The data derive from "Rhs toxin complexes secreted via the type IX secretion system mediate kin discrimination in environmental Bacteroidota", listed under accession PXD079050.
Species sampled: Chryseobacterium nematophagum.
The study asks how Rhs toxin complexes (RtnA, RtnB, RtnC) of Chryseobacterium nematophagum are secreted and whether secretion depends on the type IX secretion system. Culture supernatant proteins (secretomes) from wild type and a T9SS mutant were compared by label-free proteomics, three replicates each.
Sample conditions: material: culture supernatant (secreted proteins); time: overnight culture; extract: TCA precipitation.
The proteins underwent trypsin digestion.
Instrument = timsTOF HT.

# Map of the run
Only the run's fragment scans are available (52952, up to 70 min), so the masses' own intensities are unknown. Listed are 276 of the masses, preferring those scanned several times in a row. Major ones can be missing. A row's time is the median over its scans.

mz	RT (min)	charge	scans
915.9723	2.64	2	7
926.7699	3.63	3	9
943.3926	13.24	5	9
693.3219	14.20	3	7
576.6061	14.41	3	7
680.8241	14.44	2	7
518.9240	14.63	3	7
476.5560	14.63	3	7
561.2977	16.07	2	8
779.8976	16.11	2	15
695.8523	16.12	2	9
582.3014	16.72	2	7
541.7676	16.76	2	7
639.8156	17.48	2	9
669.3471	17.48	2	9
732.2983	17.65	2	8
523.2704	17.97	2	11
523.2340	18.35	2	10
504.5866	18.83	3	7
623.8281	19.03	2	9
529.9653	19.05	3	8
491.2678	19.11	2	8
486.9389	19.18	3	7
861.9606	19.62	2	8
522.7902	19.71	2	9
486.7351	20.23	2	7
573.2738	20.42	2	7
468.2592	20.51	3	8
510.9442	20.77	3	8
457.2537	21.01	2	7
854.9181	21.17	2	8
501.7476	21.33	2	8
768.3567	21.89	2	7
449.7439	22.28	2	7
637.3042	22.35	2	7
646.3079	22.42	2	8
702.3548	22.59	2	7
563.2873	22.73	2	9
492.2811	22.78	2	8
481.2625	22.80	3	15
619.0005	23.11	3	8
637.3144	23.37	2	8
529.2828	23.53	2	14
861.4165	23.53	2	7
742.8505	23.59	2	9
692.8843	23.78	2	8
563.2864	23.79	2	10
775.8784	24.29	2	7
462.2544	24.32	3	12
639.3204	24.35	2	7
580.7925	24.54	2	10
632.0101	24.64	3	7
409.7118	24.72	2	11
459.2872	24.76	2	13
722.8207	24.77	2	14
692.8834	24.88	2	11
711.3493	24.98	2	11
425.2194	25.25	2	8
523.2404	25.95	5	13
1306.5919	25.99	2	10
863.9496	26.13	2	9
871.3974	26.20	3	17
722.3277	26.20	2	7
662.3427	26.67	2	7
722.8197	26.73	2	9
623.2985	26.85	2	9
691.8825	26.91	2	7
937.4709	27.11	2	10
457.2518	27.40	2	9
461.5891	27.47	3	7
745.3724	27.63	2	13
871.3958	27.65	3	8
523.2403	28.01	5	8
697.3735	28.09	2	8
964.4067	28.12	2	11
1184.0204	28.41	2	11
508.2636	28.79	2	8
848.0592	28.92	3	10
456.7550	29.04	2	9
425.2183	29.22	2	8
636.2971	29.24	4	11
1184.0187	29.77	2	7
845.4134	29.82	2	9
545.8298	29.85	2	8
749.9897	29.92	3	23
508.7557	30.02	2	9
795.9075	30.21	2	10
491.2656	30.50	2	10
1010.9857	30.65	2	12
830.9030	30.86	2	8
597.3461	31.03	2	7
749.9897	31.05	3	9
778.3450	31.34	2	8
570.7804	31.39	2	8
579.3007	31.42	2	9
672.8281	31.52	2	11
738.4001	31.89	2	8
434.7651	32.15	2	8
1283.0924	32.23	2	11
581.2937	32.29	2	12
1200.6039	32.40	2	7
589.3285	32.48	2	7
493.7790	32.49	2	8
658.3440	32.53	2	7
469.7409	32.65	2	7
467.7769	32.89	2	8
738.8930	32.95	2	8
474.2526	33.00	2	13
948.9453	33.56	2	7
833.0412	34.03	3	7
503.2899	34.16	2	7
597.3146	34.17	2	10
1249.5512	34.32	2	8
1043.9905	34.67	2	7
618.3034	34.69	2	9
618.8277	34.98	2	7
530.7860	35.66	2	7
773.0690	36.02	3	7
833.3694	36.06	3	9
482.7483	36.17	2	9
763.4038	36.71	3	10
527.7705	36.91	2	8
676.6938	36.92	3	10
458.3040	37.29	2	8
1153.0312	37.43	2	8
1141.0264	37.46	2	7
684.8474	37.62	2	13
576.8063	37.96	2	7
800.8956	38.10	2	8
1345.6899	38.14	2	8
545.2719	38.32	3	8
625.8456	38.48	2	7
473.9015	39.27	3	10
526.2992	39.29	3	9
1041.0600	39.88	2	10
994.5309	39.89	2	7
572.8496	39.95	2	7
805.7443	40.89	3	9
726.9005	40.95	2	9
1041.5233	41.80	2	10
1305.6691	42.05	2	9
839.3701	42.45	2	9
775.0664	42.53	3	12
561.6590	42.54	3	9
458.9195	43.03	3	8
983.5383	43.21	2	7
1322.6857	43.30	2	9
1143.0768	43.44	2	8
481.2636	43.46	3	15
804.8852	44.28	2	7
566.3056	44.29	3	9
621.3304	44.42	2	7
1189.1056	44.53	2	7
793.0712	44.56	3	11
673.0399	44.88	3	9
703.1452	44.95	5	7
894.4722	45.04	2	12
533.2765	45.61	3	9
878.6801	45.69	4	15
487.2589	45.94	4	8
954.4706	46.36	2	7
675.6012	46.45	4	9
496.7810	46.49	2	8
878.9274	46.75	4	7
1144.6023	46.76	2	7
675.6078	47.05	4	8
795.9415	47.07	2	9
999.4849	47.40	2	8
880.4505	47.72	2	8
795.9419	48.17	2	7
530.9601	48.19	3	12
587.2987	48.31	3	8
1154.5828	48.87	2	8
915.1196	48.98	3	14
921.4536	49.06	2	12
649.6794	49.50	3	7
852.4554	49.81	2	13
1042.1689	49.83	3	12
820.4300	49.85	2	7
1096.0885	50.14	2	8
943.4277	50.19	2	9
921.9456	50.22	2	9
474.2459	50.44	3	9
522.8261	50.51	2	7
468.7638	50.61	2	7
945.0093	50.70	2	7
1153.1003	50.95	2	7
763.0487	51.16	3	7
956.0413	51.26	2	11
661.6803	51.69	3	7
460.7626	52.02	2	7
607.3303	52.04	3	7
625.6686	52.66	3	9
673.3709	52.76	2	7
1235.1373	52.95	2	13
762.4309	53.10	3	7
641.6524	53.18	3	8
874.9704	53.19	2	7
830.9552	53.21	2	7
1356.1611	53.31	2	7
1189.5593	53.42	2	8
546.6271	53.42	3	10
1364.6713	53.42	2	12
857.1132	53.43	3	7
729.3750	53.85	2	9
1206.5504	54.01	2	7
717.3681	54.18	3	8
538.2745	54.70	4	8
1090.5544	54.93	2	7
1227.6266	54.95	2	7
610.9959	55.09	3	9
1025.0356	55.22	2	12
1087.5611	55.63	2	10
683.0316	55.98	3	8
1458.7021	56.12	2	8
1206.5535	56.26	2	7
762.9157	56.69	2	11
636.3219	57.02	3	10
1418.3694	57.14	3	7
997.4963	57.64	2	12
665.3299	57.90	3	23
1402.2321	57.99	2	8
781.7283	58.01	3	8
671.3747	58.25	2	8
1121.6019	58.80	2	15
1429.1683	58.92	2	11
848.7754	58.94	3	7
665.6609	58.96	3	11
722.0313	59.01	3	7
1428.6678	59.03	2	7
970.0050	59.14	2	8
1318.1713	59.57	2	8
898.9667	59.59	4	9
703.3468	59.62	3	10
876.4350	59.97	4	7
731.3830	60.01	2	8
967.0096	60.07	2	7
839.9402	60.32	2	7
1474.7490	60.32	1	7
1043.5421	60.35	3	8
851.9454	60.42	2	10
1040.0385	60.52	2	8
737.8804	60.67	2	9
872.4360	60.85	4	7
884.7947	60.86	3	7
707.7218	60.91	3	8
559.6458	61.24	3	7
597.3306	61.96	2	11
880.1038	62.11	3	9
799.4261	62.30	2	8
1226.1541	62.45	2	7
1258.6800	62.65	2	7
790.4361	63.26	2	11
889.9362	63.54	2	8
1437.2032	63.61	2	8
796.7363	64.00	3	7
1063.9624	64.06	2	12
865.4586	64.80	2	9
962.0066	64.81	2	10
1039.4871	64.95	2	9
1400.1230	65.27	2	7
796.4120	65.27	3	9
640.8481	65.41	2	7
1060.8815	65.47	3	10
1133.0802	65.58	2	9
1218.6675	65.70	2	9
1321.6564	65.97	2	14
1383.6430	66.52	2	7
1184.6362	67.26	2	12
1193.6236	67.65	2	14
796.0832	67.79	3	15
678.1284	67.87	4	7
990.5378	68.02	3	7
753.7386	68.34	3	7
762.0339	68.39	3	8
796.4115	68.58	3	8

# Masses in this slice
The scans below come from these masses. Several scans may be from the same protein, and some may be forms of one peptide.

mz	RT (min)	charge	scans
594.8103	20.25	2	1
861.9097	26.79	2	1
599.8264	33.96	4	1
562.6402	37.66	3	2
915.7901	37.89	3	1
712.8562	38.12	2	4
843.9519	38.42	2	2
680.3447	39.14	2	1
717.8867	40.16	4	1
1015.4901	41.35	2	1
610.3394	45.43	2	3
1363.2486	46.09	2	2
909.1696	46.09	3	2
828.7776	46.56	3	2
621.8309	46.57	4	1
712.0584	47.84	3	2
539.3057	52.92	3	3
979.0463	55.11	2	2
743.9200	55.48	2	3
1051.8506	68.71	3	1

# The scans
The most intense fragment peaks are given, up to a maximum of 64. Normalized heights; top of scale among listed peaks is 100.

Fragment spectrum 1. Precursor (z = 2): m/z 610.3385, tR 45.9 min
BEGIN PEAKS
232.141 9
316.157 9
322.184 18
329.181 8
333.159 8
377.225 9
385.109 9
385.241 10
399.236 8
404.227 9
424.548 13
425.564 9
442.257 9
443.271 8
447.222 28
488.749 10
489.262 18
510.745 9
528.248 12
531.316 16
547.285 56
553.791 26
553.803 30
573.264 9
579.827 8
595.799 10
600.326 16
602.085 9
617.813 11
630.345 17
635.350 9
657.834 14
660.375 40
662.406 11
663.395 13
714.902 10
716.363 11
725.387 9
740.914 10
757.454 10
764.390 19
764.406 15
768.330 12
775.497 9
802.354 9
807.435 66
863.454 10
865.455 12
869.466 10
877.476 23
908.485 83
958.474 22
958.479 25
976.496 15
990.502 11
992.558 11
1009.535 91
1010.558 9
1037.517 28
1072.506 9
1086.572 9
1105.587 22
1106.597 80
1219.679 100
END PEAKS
Identified fragments: y2 (232.141), y5 (547.285), y6 (660.375), y7 (807.435), y7++ (404.227), y8 (908.485), y9 (1009.535), y10 (1106.597), y10++ (553.791), parent (1219.679), internal PTTF (447.222)
Putative IDs:
#1 LPTTFISIDGR | almost certain
Source protein: Peptidylprolyl isomerase (D1632_14250, A0A3M7L9P6)

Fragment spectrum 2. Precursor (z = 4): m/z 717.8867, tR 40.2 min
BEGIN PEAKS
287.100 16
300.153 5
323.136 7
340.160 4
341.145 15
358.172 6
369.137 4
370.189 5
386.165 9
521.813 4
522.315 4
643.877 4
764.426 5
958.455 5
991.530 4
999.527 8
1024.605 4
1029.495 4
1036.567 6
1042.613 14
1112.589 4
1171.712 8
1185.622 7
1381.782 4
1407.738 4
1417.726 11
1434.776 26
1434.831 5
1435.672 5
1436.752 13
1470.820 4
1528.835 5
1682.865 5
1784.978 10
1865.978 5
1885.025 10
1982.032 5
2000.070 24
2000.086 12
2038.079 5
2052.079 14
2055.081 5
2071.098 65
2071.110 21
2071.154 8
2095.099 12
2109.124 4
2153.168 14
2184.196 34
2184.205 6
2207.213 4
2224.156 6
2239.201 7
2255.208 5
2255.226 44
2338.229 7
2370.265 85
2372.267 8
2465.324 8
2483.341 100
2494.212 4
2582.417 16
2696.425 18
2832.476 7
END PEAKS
Identified fragments: y9 (1042.613), y9++ (521.813), y13 (1470.820), y14++ (764.426), y16 (1784.978), y18 (2000.070), y19 (2071.098), y20 (2184.196), y21 (2255.226), y22 (2370.265), y22++ (1185.622), y23 (2483.341), y24 (2582.417), b3 (287.100), b4 (386.165), y9-H2O (1024.605), y12-H2O (1381.782), y18-H2O++ (991.530), y23-H2O (2465.324), b4-NH3 (369.137), a4 (358.172), y9++ M+1 (522.315)
Putative IDs:
#1 GNDVIDAIANTEKGANDKPKTDIVLEK | highly likely
Source protein: peptidylprolyl isomerase (D1632_09790, A0A3M7LFE4)

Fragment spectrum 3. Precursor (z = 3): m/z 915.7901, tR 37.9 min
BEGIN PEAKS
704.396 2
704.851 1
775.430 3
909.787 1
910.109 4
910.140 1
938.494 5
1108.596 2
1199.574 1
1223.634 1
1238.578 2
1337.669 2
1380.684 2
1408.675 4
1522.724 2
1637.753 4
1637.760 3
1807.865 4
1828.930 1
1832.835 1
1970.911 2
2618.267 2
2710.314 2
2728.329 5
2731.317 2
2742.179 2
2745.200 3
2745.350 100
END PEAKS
Identified fragments: y6 (704.396), y7 (775.430), y8 (938.494), y10 (1108.596), y11 (1223.634), y12 (1337.669), b10 (1238.578), b12 (1408.675), b12++ (704.851), b13 (1522.724), b14 (1637.753), b16 (1807.865), b17 (1970.911), a12 (1380.684), parent-H2O+++ (909.787), parent-NH3+++ (910.109), parent (2745.350)
Putative IDs:
#1 KMNVDKETYEGLNDGLYANLQTTK | highly likely
Source protein: peptidylprolyl isomerase (D1632_09790, A0A3M7LFE4)

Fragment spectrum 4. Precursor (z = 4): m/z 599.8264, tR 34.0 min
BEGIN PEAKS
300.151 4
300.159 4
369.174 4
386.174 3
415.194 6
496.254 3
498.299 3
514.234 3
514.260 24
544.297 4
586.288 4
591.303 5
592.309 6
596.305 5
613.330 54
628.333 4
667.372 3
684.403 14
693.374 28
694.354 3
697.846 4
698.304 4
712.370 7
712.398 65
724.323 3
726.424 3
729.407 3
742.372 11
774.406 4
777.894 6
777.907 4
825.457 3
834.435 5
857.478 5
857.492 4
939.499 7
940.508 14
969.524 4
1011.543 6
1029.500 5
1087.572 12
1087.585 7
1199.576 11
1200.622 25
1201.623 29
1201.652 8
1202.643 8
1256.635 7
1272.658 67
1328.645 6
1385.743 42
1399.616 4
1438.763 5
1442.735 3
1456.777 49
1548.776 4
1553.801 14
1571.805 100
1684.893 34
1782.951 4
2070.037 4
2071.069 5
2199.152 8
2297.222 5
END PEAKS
Identified fragments: y8 (857.478), y10 (1087.572), y10++ (544.297), y11 (1201.623), y12 (1272.658), y13 (1385.743), y13++ (693.374), y14 (1456.777), y15 (1571.805), y16 (1684.893), y20 (2070.037), y22 (2297.222), b5 (498.299), b6 (613.330), b7 (712.398), b9 (940.508), b10 (1011.543), b16++ (834.435), y7-NH3 (712.370), y11-H2O++ (592.309), y14-H2O (1438.763), y15-H2O (1553.801), y15-NH3++ (777.894), b6-NH3 (596.305), b16-H2O++ (825.457), a7 (684.403), internal KGND (415.194)
Putative IDs:
#1 VVKGNDVIDAIANTEKGANDKPK | almost certain
Source protein: peptidylprolyl isomerase (D1632_09790, A0A3M7LFE4)

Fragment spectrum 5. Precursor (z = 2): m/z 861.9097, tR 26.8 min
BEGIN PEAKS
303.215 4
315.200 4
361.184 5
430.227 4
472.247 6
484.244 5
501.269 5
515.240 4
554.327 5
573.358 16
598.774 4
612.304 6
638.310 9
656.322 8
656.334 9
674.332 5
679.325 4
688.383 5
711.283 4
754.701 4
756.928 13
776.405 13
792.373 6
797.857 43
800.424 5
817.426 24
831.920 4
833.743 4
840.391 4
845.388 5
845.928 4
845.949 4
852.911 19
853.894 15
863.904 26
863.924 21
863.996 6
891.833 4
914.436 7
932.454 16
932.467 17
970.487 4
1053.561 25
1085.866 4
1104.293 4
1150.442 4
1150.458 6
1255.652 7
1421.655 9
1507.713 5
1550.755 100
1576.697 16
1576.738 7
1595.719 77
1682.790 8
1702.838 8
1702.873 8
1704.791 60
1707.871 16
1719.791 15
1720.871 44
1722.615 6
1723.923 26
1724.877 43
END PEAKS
Identified fragments: y2 (303.215), y4 (573.358), y5 (688.383), y6 (817.426), y7 (932.454), y13 (1550.755), b11 (1150.458), b14 (1576.697), y7-H2O (914.436), y8-H2O++ (515.240)
Putative IDs:
#1 GDITAAFDDEDNRRK | almost certain
Source protein: Peptidylprolyl isomerase (D1632_14250, A0A3M7L9P6)

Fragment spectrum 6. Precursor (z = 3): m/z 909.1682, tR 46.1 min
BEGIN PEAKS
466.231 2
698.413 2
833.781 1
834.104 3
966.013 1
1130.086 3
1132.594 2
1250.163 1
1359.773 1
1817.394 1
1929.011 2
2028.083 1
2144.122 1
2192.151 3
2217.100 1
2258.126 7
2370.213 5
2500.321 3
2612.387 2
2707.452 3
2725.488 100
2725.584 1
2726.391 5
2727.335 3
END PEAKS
Identified fragments: y16 (1929.011), y17 (2028.083), y19 (2258.126), y21++ (1250.163), y21+++ (833.781), y22 (2612.387), b6 (698.413), b12 (1359.773), parent (2725.488)
Putative IDs:
#1 IIKIDDVIPSHQITLETDYDRIK | highly likely
Source protein: Peptidylprolyl isomerase (D1632_14250, A0A3M7L9P6)

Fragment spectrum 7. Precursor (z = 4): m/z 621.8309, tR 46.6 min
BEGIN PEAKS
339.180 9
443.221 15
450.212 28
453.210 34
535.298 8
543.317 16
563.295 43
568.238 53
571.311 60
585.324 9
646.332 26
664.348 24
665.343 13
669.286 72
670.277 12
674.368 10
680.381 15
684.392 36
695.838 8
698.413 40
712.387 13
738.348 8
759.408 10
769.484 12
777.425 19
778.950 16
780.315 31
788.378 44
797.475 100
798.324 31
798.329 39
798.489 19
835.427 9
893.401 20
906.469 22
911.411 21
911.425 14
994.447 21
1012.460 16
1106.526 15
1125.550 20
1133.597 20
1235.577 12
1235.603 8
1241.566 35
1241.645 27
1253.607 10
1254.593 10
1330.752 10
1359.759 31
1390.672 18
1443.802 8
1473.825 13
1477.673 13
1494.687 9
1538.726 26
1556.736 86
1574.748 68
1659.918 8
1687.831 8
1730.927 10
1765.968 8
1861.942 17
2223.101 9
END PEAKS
Compared with scan 6, this peptide measures about 241.19 Da lighter. Shared peaks include that scan's b6 and b12. Shifted by that mass: scan 6's y16 to 1687.831 (y14 here).
Identified fragments: y3 (453.210), y4 (568.238), y5 (669.286), y6 (798.324), y7 (911.411), y8 (1012.460), y9 (1125.550), y10 (1253.607), y11 (1390.672), y11++ (695.838), y12 (1477.673), y13 (1574.748), y14 (1687.831), b6 (698.413), b7 (797.475), b12 (1359.759), b12++ (680.381), y6-H2O (780.315), y7-H2O (893.401), y8-H2O (994.447), y10-H2O (1235.603), y13-H2O (1556.736), y14-H2O++ (835.427), b14-NH3++ (778.950), a7 (769.484), internal PSHQ (450.212), internal PSHQI (563.295)
Putative IDs:
#1 IIKIDDVIPSHQITLETDYDR | almost certain
Source protein: Peptidylprolyl isomerase (D1632_14250, A0A3M7L9P6)

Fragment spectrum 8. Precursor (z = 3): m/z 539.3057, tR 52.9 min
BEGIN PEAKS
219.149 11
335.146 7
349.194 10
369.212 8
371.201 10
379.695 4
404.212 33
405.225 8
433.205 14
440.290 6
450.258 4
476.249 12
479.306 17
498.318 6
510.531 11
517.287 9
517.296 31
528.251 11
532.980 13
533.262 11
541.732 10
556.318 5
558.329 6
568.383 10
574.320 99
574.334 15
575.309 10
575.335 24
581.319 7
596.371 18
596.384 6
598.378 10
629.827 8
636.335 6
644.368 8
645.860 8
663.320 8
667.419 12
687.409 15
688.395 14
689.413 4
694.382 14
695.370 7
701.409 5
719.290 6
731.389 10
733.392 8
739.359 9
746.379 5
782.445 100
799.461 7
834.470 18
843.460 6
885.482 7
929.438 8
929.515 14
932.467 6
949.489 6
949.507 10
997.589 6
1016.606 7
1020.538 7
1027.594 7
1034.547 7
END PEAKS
Identified fragments: y4 (404.212), y5 (517.296), y6 (574.320), y7 (687.409), y8 (834.470), y9 (949.507), y10 (1020.538), b6 (596.371), b7 (667.419), b8 (782.445), b9 (929.515), y6-H2O (556.318), y9-NH3 (932.467), b5-H2O (479.306), a6 (568.383), internal APVT (369.212)
Putative IDs:
#1 KAPVTVAN[Deamidated]FIGLAEGK | highly likely
Source protein: peptidylprolyl isomerase (D1632_09790, A0A3M7LFE4)

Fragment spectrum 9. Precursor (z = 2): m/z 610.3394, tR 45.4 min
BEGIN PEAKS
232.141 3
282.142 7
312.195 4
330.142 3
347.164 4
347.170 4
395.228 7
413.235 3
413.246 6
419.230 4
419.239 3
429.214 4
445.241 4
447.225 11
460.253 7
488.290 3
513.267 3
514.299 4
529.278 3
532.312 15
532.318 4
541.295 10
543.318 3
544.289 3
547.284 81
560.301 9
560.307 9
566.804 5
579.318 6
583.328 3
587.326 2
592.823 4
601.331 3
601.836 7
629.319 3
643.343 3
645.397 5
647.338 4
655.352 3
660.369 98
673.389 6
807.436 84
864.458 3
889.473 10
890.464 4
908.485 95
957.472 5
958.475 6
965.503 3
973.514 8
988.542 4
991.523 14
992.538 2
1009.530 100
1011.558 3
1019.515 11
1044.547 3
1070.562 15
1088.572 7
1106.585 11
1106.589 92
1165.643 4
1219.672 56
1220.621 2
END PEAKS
The same precursor as scan 1 and at about the same time. The peaks in common include scan 1's y2, y5, y6, y7, y8, y9 and y10.
Identified fragments: y2 (232.141), y3 (347.170), y4 (460.253), y5 (547.284), y6 (660.369), y7 (807.436), y8 (908.485), y9 (1009.530), y10 (1106.585), b3 (312.195), b4 (413.235), b5 (560.307), b6 (673.389), b9 (988.542), y3-NH3 (330.142), y5-H2O (529.278), y6-NH3 (643.343), y8-H2O (890.464), y9-H2O (991.523), y10-H2O (1088.572), b4-H2O (395.228), a5 (532.312), a6 (645.397), parent-H2O++ (601.331), parent (1219.672), internal PTTF (447.225), internal PTTFIS (647.338)
Putative IDs:
#1 LPTTFISIDGR | almost certain
Source protein: Peptidylprolyl isomerase (D1632_14250, A0A3M7L9P6)

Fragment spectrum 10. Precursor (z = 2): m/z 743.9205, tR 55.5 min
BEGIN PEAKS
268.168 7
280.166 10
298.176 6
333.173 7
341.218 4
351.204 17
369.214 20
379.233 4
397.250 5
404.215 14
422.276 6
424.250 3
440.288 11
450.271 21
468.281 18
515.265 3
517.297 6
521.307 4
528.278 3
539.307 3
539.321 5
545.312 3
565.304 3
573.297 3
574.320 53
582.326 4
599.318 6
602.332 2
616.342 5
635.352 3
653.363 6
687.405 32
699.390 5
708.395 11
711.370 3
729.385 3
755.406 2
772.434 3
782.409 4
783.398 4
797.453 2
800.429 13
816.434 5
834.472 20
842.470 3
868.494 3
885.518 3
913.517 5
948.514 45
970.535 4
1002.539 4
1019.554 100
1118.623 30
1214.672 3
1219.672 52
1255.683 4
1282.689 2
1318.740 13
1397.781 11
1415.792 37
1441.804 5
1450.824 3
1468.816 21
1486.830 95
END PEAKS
Relative to scan 8, this peptide measures about 129.07 Da lighter. Shared peaks include that scan's y4, y5, y6, y7 and y8. Shifted by that mass: scan 8's b8 to 653.363 (b7 here), b9 to 800.429 (b8 here).
Identified fragments: y4 (404.215), y5 (517.297), y6 (574.320), y7 (687.405), y8 (834.472), y9 (948.514), y10 (1019.554), y11 (1118.623), y12 (1219.672), y13 (1318.740), y14 (1415.792), y14++ (708.395), b3 (268.168), b4 (369.214), b5 (468.281), b6 (539.321), b7 (653.363), b8 (800.429), b9 (913.517), b10 (970.535), y14-H2O (1397.781), y14-H2O++ (699.390), b4-H2O (351.204), b5-H2O (450.271), b6-H2O (521.307), b7-H2O (635.352), b8-NH3 (783.398), a4 (341.218), a5 (440.288), a8 (772.434), a9 (885.518), parent (1486.830), internal PVT-H2O (280.166), internal PVT (298.176), internal PVTVAN (582.326)
Putative IDs:
#1 APVTVANFIGLAEGK | almost certain
Source protein: peptidylprolyl isomerase (D1632_09790, A0A3M7LFE4)

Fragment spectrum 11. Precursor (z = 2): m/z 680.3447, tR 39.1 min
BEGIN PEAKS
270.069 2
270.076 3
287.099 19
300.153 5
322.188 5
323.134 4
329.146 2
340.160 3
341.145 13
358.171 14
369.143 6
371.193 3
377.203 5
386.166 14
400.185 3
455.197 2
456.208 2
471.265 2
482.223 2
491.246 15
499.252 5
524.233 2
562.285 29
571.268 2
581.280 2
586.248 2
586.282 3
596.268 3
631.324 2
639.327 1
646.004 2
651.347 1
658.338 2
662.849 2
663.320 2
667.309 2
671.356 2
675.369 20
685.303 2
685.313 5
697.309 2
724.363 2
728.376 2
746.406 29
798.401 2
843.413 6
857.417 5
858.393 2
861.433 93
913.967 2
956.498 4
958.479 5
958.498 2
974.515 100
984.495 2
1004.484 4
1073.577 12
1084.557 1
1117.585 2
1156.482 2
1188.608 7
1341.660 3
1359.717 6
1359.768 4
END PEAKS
Against scan 2, this peptide measures about 1508.84 Da lighter. Shared peaks include scan 2's b3 and b4. Shifted by that mass: that scan's y20 to 675.369 (y6 here), y22 to 861.433 (y8 here), y23 to 974.515 (y9 here), y24 to 1073.577 (y10 here).
Identified fragments: y3 (377.203), y4 (491.246), y5 (562.285), y6 (675.369), y7 (746.406), y8 (861.433), y9 (974.515), y10 (1073.577), y11 (1188.608), b3 (287.099), b4 (386.166), b5 (499.252), b7 (685.313), b8 (798.401), y6-NH3 (658.338), y9-H2O (956.498), b3-NH3 (270.069), b4-NH3 (369.143), b5-NH3 (482.223), b6-H2O (596.268), b7-H2O (667.309), a4 (358.171), internal IDA (300.153), internal NDV (329.146), internal DAIA (371.193)
Putative IDs:
#1 GNDVIDAIANTEK | almost certain
Source protein: peptidylprolyl isomerase (D1632_09790, A0A3M7LFE4)

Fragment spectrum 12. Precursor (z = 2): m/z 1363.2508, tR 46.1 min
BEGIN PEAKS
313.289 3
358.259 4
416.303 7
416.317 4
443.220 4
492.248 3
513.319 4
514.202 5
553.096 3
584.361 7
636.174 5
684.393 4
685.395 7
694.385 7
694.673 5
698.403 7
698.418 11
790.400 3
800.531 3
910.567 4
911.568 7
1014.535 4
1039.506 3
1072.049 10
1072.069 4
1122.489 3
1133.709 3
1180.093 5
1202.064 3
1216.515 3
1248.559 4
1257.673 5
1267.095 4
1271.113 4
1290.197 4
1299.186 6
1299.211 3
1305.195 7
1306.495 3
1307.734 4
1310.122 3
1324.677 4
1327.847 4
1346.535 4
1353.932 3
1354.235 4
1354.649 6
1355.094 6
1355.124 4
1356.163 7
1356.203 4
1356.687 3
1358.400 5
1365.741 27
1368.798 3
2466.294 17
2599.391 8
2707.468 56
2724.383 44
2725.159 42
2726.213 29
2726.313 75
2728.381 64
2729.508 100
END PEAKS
Identified fragments: y3 (416.303), y5 (694.385), y8 (1039.506), y17++ (1014.535), y18++ (1072.049), b6 (698.403), b8 (910.567), b21 (2466.294), b22++ (1290.197), y4-H2O (513.319), parent-H2O++ (1354.235)
Putative IDs:
#1 IIKIDDVIPSHQITLETDYDRIK | highly likely
Source protein: Peptidylprolyl isomerase (D1632_14250, A0A3M7L9P6)

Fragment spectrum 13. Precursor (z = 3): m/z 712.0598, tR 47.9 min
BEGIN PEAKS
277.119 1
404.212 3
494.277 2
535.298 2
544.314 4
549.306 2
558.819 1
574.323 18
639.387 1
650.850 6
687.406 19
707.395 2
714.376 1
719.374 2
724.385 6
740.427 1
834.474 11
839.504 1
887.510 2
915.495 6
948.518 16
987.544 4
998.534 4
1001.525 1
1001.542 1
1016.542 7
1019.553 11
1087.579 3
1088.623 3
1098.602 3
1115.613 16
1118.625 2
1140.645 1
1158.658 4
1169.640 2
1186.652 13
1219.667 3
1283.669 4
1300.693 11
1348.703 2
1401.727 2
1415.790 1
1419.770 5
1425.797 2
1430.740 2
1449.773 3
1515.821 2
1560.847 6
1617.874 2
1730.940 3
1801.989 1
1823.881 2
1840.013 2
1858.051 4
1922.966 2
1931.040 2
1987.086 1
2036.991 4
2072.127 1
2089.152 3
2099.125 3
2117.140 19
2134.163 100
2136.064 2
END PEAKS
Compared with scan 10, this peptide measures about 647.33 Da heavier. Shared peaks include scan 10's y6, y7, y8, y9, y10, y11, y12 and y14. Moved by the same mass: that scan's b3 to 915.495 (b8 here), b4 to 1016.542 (b9 here), b5 to 1115.613 (b10 here), b6 to 1186.652 (b11 here), b7 to 1300.693 (b12 here).
Identified fragments: y4 (404.212), y6 (574.323), y7 (687.406), y8 (834.474), y9 (948.518), y10 (1019.553), y11 (1118.625), y12 (1219.667), y14 (1415.790), y18 (1858.051), y19 (1987.086), b2 (277.119), b6 (719.374), b8 (915.495), b9 (1016.542), b10 (1115.613), b11 (1186.652), b12 (1300.693), b12++ (650.850), b13++ (724.385), b14 (1560.847), b15 (1617.874), b16 (1730.940), b17 (1801.989), b18 (1931.040), y10-H2O (1001.542), b9-H2O (998.534), b10-H2O++ (549.306), b12-NH3 (1283.669), b13-NH3 (1430.740), a11 (1158.658), parent (2134.163)
Putative IDs:
#1 FEDKKAPVTVANFIGLAEGK | almost certain
Source protein: peptidylprolyl isomerase (D1632_09790, A0A3M7LFE4)

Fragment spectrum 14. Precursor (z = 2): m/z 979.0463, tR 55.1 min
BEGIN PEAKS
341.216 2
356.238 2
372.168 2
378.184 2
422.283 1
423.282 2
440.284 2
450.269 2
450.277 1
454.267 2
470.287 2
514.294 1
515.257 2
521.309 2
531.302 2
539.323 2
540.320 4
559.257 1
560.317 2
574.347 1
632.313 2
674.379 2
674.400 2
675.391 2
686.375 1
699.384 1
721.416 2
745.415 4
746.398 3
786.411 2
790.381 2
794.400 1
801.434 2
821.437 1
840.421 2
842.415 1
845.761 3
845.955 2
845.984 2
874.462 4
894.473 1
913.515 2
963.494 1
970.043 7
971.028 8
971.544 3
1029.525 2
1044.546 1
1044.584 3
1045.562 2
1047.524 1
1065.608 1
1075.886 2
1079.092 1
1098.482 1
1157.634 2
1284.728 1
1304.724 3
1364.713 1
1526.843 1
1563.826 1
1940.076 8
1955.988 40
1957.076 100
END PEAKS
Compared with scan 10, the neutral mass is about 470.25 Da heavier. The peaks in common include scan 10's b6 and b9. Moved by the same mass: scan 10's y4 to 874.462 (y8 here), y6 to 1044.584 (y10 here), y7 to 1157.634 (y11 here), y8 to 1304.724 (y12 here).
Identified fragments: y6 (674.379), y8 (874.462), y10 (1044.584), y11 (1157.634), y12 (1304.724), y14++ (745.415), b6 (539.323), b9 (913.515), y7-NH3 (786.411), b5-H2O (450.269), b6-H2O (521.309), b11-H2O (1065.608), parent-H2O++ (970.043), parent (1957.076)
Putative IDs:
#1 APVTVANFIGLAEGKIDNK | highly likely
Source protein: peptidylprolyl isomerase (D1632_09790, A0A3M7LFE4)

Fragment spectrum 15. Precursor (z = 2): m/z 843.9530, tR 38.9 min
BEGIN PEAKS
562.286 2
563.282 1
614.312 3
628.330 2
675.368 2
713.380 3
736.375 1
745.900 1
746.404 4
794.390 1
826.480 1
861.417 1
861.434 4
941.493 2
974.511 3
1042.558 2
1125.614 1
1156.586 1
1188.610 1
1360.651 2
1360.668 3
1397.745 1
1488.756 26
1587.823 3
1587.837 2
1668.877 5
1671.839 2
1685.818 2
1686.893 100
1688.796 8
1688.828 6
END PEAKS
Against scan 11, the neutral mass is about 327.22 Da heavier. Recurring here: that scan's y5, y6, y7, y8, y9 and y11. Shifted by that mass: that scan's b3 to 614.312 (b6 here), b4 to 713.380 (b7 here), b5 to 826.480 (b8 here), b8 to 1125.614 (b11 here).
Identified fragments: y5 (562.286), y6 (675.368), y7 (746.404), y8 (861.434), y9 (974.511), y11 (1188.610), y13 (1360.668), y14 (1488.756), y15 (1587.823), b6 (614.312), b7 (713.380), b8 (826.480), b9 (941.493), b11 (1125.614), y14-NH3++ (736.375), parent (1686.893)
Putative IDs:
#1 VVKGN[Deamidated]DVIDAIANTEK | highly likely
Source protein: peptidylprolyl isomerase (D1632_09790, A0A3M7LFE4)

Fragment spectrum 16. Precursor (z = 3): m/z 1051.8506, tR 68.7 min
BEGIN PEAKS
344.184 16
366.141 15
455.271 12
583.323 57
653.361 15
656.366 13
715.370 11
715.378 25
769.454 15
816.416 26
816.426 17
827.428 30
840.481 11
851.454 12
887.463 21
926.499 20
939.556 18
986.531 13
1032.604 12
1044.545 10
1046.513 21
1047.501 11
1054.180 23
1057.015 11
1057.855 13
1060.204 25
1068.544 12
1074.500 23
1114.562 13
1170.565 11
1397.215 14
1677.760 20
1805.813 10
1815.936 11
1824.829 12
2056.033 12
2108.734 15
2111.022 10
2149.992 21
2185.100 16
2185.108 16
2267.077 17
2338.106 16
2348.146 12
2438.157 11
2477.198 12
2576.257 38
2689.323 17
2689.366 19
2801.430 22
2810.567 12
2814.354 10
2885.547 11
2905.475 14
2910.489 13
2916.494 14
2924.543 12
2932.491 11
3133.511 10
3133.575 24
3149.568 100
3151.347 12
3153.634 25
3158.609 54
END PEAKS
Identified fragments: y6 (715.378), y7 (816.426), y8 (887.463), y9 (986.531), b17 (1677.760), b18 (1824.829), b22 (2267.077), b23 (2338.106), b21-H2O (2149.992)
Putative IDs:
#1 GILSMANSGPNTN[Deamidated]GSQFFITEVATPWLDGK | less likely
#2 GILSMAN[Deamidated]SGPNTNGSQFFITEVATPWLDGK | less likely
#3 GILSMANSGPNTNGSQ[Deamidated]FFITEVATPWLDGK | less likely
#4 GILSMANSGPN[Deamidated]TNGSQFFITEVATPWLDGK | less likely
Source protein: peptidylprolyl isomerase (D1632_09790, A0A3M7LFE4), if the peptide is right

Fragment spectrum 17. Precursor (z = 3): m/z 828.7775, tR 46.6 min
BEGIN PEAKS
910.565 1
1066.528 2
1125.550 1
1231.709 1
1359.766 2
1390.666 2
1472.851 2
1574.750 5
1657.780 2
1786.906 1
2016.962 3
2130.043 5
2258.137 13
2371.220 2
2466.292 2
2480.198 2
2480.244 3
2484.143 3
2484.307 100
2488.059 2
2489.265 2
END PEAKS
Same neutral mass as scan 7, at another charge and at about the same time. The peaks in common include scan 7's b12, y9, y11 and y13.
Identified fragments: y9 (1125.550), y11 (1390.666), y13 (1574.750), y15 (1786.906), y17 (2016.962), y18 (2130.043), y19 (2258.137), y20 (2371.220), b8 (910.565), b11 (1231.709), b12 (1359.766), b13 (1472.851), parent (2484.307)
Putative IDs:
#1 IIKIDDVIPSHQITLETDYDR | almost certain
Source protein: Peptidylprolyl isomerase (D1632_14250, A0A3M7L9P6)

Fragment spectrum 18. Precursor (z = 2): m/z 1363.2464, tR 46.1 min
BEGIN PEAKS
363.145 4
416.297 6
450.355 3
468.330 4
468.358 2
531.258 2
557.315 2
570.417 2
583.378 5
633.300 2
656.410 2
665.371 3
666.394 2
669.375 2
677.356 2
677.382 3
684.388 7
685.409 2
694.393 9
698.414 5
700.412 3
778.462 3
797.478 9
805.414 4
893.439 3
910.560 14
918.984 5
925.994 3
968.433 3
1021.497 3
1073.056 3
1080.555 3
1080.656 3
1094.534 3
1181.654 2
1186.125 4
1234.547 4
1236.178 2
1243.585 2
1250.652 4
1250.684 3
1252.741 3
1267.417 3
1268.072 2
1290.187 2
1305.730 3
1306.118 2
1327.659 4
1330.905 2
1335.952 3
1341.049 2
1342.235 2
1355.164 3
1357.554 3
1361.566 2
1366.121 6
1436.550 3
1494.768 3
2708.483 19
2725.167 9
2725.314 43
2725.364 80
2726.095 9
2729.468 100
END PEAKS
Same precursor as scan 12 and at about the same time. Shared peaks include that scan's b6, b8, b22++, y3 and y5.
Identified fragments: y3 (416.297), y5 (694.393), y12 (1494.768), y20++ (1186.125), b4 (468.358), b5 (583.378), b6 (698.414), b7 (797.478), b8 (910.560), b22++ (1290.187), y5-NH3 (677.356), y7-NH3 (893.439), y8-H2O (1021.497)
Putative IDs:
#1 IIKIDDVIPSHQITLETDYDRIK | highly likely
Source protein: Peptidylprolyl isomerase (D1632_14250, A0A3M7L9P6)

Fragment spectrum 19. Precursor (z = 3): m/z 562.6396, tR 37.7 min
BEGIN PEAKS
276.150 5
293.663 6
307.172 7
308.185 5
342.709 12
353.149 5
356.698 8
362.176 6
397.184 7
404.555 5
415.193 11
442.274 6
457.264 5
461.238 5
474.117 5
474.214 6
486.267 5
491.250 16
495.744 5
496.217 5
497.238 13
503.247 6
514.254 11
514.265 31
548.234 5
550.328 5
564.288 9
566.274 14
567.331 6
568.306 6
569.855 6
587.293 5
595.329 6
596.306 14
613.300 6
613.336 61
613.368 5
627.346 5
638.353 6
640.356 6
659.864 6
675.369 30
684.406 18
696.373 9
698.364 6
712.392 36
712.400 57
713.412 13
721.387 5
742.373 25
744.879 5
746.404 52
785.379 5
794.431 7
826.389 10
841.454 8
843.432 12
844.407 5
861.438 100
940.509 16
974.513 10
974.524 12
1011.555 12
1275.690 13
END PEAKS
Relative to scan 15, the neutral mass is about 0.99 Da lighter. Shared peaks include that scan's y6, y7, y8 and y9. Shifted by that mass: that scan's b7 to 712.400, b9 to 940.509.
Identified fragments: y4 (491.250), y6 (675.369), y7 (746.404), y8 (861.438), y9 (974.513), b6 (613.336), b6++ (307.172), b7 (712.400), b7++ (356.698), b9 (940.509), b10 (1011.555), y4-NH3 (474.214), y8-H2O (843.432), y8-NH3 (844.407), b6-H2O (595.329), b6-NH3 (596.306), a7 (684.406), internal KGND (415.193)
Putative IDs:
#1 VVKGNDVIDAIANTEK | highly likely
Source protein: peptidylprolyl isomerase (D1632_09790, A0A3M7LFE4)

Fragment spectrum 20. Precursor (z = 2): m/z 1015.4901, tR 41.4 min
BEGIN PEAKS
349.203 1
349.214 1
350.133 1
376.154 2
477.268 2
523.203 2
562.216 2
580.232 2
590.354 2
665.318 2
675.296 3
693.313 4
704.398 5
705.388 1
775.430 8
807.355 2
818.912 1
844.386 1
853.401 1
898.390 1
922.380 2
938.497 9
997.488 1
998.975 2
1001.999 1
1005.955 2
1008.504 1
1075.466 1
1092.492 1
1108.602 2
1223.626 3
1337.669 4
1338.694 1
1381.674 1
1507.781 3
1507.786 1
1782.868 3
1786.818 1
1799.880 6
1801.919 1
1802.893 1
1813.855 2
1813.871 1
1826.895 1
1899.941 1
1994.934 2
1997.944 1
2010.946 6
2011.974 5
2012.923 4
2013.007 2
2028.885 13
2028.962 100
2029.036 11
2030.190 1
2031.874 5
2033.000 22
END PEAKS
Relative to scan 3, this peptide measures about 715.38 Da lighter. The peaks in common include that scan's y6, y7, y8, y10, y11 and y12. Shifted by that mass: that scan's b10 to 523.203 (b4 here), b13 to 807.355 (b7 here), b14 to 922.380 (b8 here), b16 to 1092.492 (b10 here).
Identified fragments: y3 (349.203), y4 (477.268), y5 (590.354), y6 (704.398), y7 (775.430), y8 (938.497), y10 (1108.602), y11 (1223.626), y12 (1337.669), y14 (1507.781), y15++ (818.912), y16 (1799.880), b4 (523.203), b5 (580.232), b6 (693.313), b7 (807.355), b8 (922.380), b10 (1092.492), y16-NH3 (1782.868), b3-H2O (376.154), b5-H2O (562.216), b6-H2O (675.296), b10-NH3 (1075.466), a6 (665.318), internal YEG (350.133)
Putative IDs:
#1 ETYEGLNDGLYANLQTTK | almost certain
Source protein: peptidylprolyl isomerase (D1632_09790, A0A3M7LFE4)

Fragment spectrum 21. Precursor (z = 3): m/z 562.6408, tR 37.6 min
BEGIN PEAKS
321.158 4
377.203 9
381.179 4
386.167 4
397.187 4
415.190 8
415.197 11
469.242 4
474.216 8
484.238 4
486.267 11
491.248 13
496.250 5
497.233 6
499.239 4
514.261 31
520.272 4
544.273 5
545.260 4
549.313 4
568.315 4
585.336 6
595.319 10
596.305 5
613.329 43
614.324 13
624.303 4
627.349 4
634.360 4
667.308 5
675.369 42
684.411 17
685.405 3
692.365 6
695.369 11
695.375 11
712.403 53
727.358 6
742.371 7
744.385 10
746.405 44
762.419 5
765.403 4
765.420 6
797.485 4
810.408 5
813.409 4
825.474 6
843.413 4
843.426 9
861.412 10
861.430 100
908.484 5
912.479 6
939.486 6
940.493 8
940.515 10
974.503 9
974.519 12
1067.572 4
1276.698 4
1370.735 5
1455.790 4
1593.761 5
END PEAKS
Same precursor as scan 19 and at about the same time. Shared peaks include that scan's b6, b7, b9, y4, y6, y7, y8 and y9.
Identified fragments: y3 (377.203), y4 (491.248), y6 (675.369), y7 (746.405), y8 (861.430), y9 (974.519), y14++ (744.385), b6 (613.329), b7 (712.403), b8 (825.474), b9 (940.515), y4-NH3 (474.216), y5-H2O (544.273), y5-NH3 (545.260), y8-H2O (843.426), b6-H2O (595.319), b6-NH3 (596.305), b7-NH3 (695.375), a6 (585.336), a8 (797.485), internal GNDV (386.167), internal KGND (415.197)
Putative IDs:
#1 VVKGNDVIDAIANTEK | almost certain
Source protein: peptidylprolyl isomerase (D1632_09790, A0A3M7LFE4)

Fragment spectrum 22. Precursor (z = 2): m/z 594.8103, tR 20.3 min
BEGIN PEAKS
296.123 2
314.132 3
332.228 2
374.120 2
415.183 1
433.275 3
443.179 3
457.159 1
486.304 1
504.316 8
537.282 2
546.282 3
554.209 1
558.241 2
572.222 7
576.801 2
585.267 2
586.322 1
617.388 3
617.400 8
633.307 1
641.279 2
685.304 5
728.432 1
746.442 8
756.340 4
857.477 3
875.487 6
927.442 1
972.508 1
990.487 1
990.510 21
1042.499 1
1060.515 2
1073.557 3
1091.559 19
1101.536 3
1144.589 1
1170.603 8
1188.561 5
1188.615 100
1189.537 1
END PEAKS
Identified fragments: y3 (332.228), y4 (433.275), y5 (504.316), y6 (617.400), y7 (746.442), y8 (875.487), y9 (990.510), y10 (1091.559), y10++ (546.282), b3 (314.132), b4 (443.179), b5 (572.222), b6 (685.304), b7 (756.340), b10 (1042.499), y5-H2O (486.304), y7-H2O (728.432), y8-H2O (857.477), y9-H2O (972.508), y10-H2O (1073.557), y10-H2O++ (537.282), b3-H2O (296.123), b5-H2O (554.209), a4 (415.183), parent (1188.615), internal DEE (374.120)
Putative IDs:
#1 PTDEEIATGKK | almost certain
Source protein: Peptidylprolyl isomerase (D1632_14250, A0A3M7L9P6)

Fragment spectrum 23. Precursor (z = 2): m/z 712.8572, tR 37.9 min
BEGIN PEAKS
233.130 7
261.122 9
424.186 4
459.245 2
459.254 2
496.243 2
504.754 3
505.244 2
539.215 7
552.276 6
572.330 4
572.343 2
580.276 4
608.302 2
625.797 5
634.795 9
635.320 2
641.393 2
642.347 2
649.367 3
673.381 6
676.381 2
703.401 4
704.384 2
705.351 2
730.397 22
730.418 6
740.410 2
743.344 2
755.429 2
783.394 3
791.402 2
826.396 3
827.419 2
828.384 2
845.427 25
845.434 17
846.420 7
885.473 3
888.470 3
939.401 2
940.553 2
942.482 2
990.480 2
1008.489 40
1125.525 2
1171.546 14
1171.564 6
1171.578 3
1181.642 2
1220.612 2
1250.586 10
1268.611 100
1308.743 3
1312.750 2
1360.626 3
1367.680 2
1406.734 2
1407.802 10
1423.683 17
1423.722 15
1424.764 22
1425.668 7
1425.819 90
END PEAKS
Identified fragments: y3 (459.245), y4 (572.330), y5 (673.381), y6 (730.397), y7 (845.427), y8 (1008.489), y8++ (504.754), y9 (1171.546), y10 (1268.611), y10++ (634.795), y11 (1367.680), b5 (580.276), b11 (1250.586), b11++ (625.797), y7-H2O (827.419), y7-NH3 (828.384), y8-H2O (990.480), y8-NH3++ (496.243), internal PY-CO (233.130), internal PY (261.122), internal PYY (424.186), internal PYYD (539.215)
Putative IDs:
#1 GVPYYDGTIFHR | almost certain
Source protein: peptidylprolyl isomerase (D1632_09790, A0A3M7LFE4)

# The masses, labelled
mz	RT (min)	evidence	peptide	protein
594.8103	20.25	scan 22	PTDEEIATGKK	Peptidylprolyl isomerase (A0A3M7L9P6)
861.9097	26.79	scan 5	GDITAAFDDEDNRRK	Peptidylprolyl isomerase (A0A3M7L9P6)
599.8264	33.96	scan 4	VVKGNDVIDAIANTEKGANDKPK	peptidylprolyl isomerase (A0A3M7LFE4)
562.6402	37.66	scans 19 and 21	VVKGNDVIDAIANTEK	peptidylprolyl isomerase (A0A3M7LFE4)
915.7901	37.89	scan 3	KMNVDKETYEGLNDGLYANLQTTK	peptidylprolyl isomerase (A0A3M7LFE4)
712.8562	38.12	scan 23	GVPYYDGTIFHR	peptidylprolyl isomerase (A0A3M7LFE4)
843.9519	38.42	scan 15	VVKGN[Deamidated]DVIDAIANTEK	peptidylprolyl isomerase (A0A3M7LFE4)
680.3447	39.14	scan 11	GNDVIDAIANTEK	peptidylprolyl isomerase (A0A3M7LFE4)
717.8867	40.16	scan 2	GNDVIDAIANTEKGANDKPKTDIVLEK	peptidylprolyl isomerase (A0A3M7LFE4)
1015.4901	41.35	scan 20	ETYEGLNDGLYANLQTTK	peptidylprolyl isomerase (A0A3M7LFE4)
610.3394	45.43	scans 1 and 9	LPTTFISIDGR	Peptidylprolyl isomerase (A0A3M7L9P6)
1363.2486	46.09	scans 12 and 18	IIKIDDVIPSHQITLETDYDRIK	Peptidylprolyl isomerase (A0A3M7L9P6)
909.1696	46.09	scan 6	IIKIDDVIPSHQITLETDYDRIK	Peptidylprolyl isomerase (A0A3M7L9P6)
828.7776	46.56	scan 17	IIKIDDVIPSHQITLETDYDR	Peptidylprolyl isomerase (A0A3M7L9P6)
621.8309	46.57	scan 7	IIKIDDVIPSHQITLETDYDR	Peptidylprolyl isomerase (A0A3M7L9P6)
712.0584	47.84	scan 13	FEDKKAPVTVANFIGLAEGK	peptidylprolyl isomerase (A0A3M7LFE4)
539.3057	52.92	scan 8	KAPVTVAN[Deamidated]FIGLAEGK	peptidylprolyl isomerase (A0A3M7LFE4)
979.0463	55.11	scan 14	APVTVANFIGLAEGKIDNK	peptidylprolyl isomerase (A0A3M7LFE4)
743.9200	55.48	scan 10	APVTVANFIGLAEGK	peptidylprolyl isomerase (A0A3M7LFE4)
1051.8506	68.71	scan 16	GILSMANSGPNTN[Deamidated]GSQFFITEVATPWLDGK (only a guess)	peptidylprolyl isomerase (A0A3M7LFE4), if the peptide is right

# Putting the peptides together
- Scans 1, 5, 6, 7, 9, 12, 17, 18 and 22: 5 peptides of Peptidylprolyl isomerase (D1632_14250, A0A3M7L9P6). These scans cover residues 294-304, 368-382, 386-408 and 428-438 of its 455 residues.
- Scans 2, 3, 4, 8, 10, 11, 13, 14, 15, 19, 20, 21 and 23: 11 peptides of peptidylprolyl isomerase (D1632_09790, A0A3M7LFE4). These scans cover residues 9-32, 39-62, 67-78 and 151-180 of its 343 residues. Scan 16 may belong here too.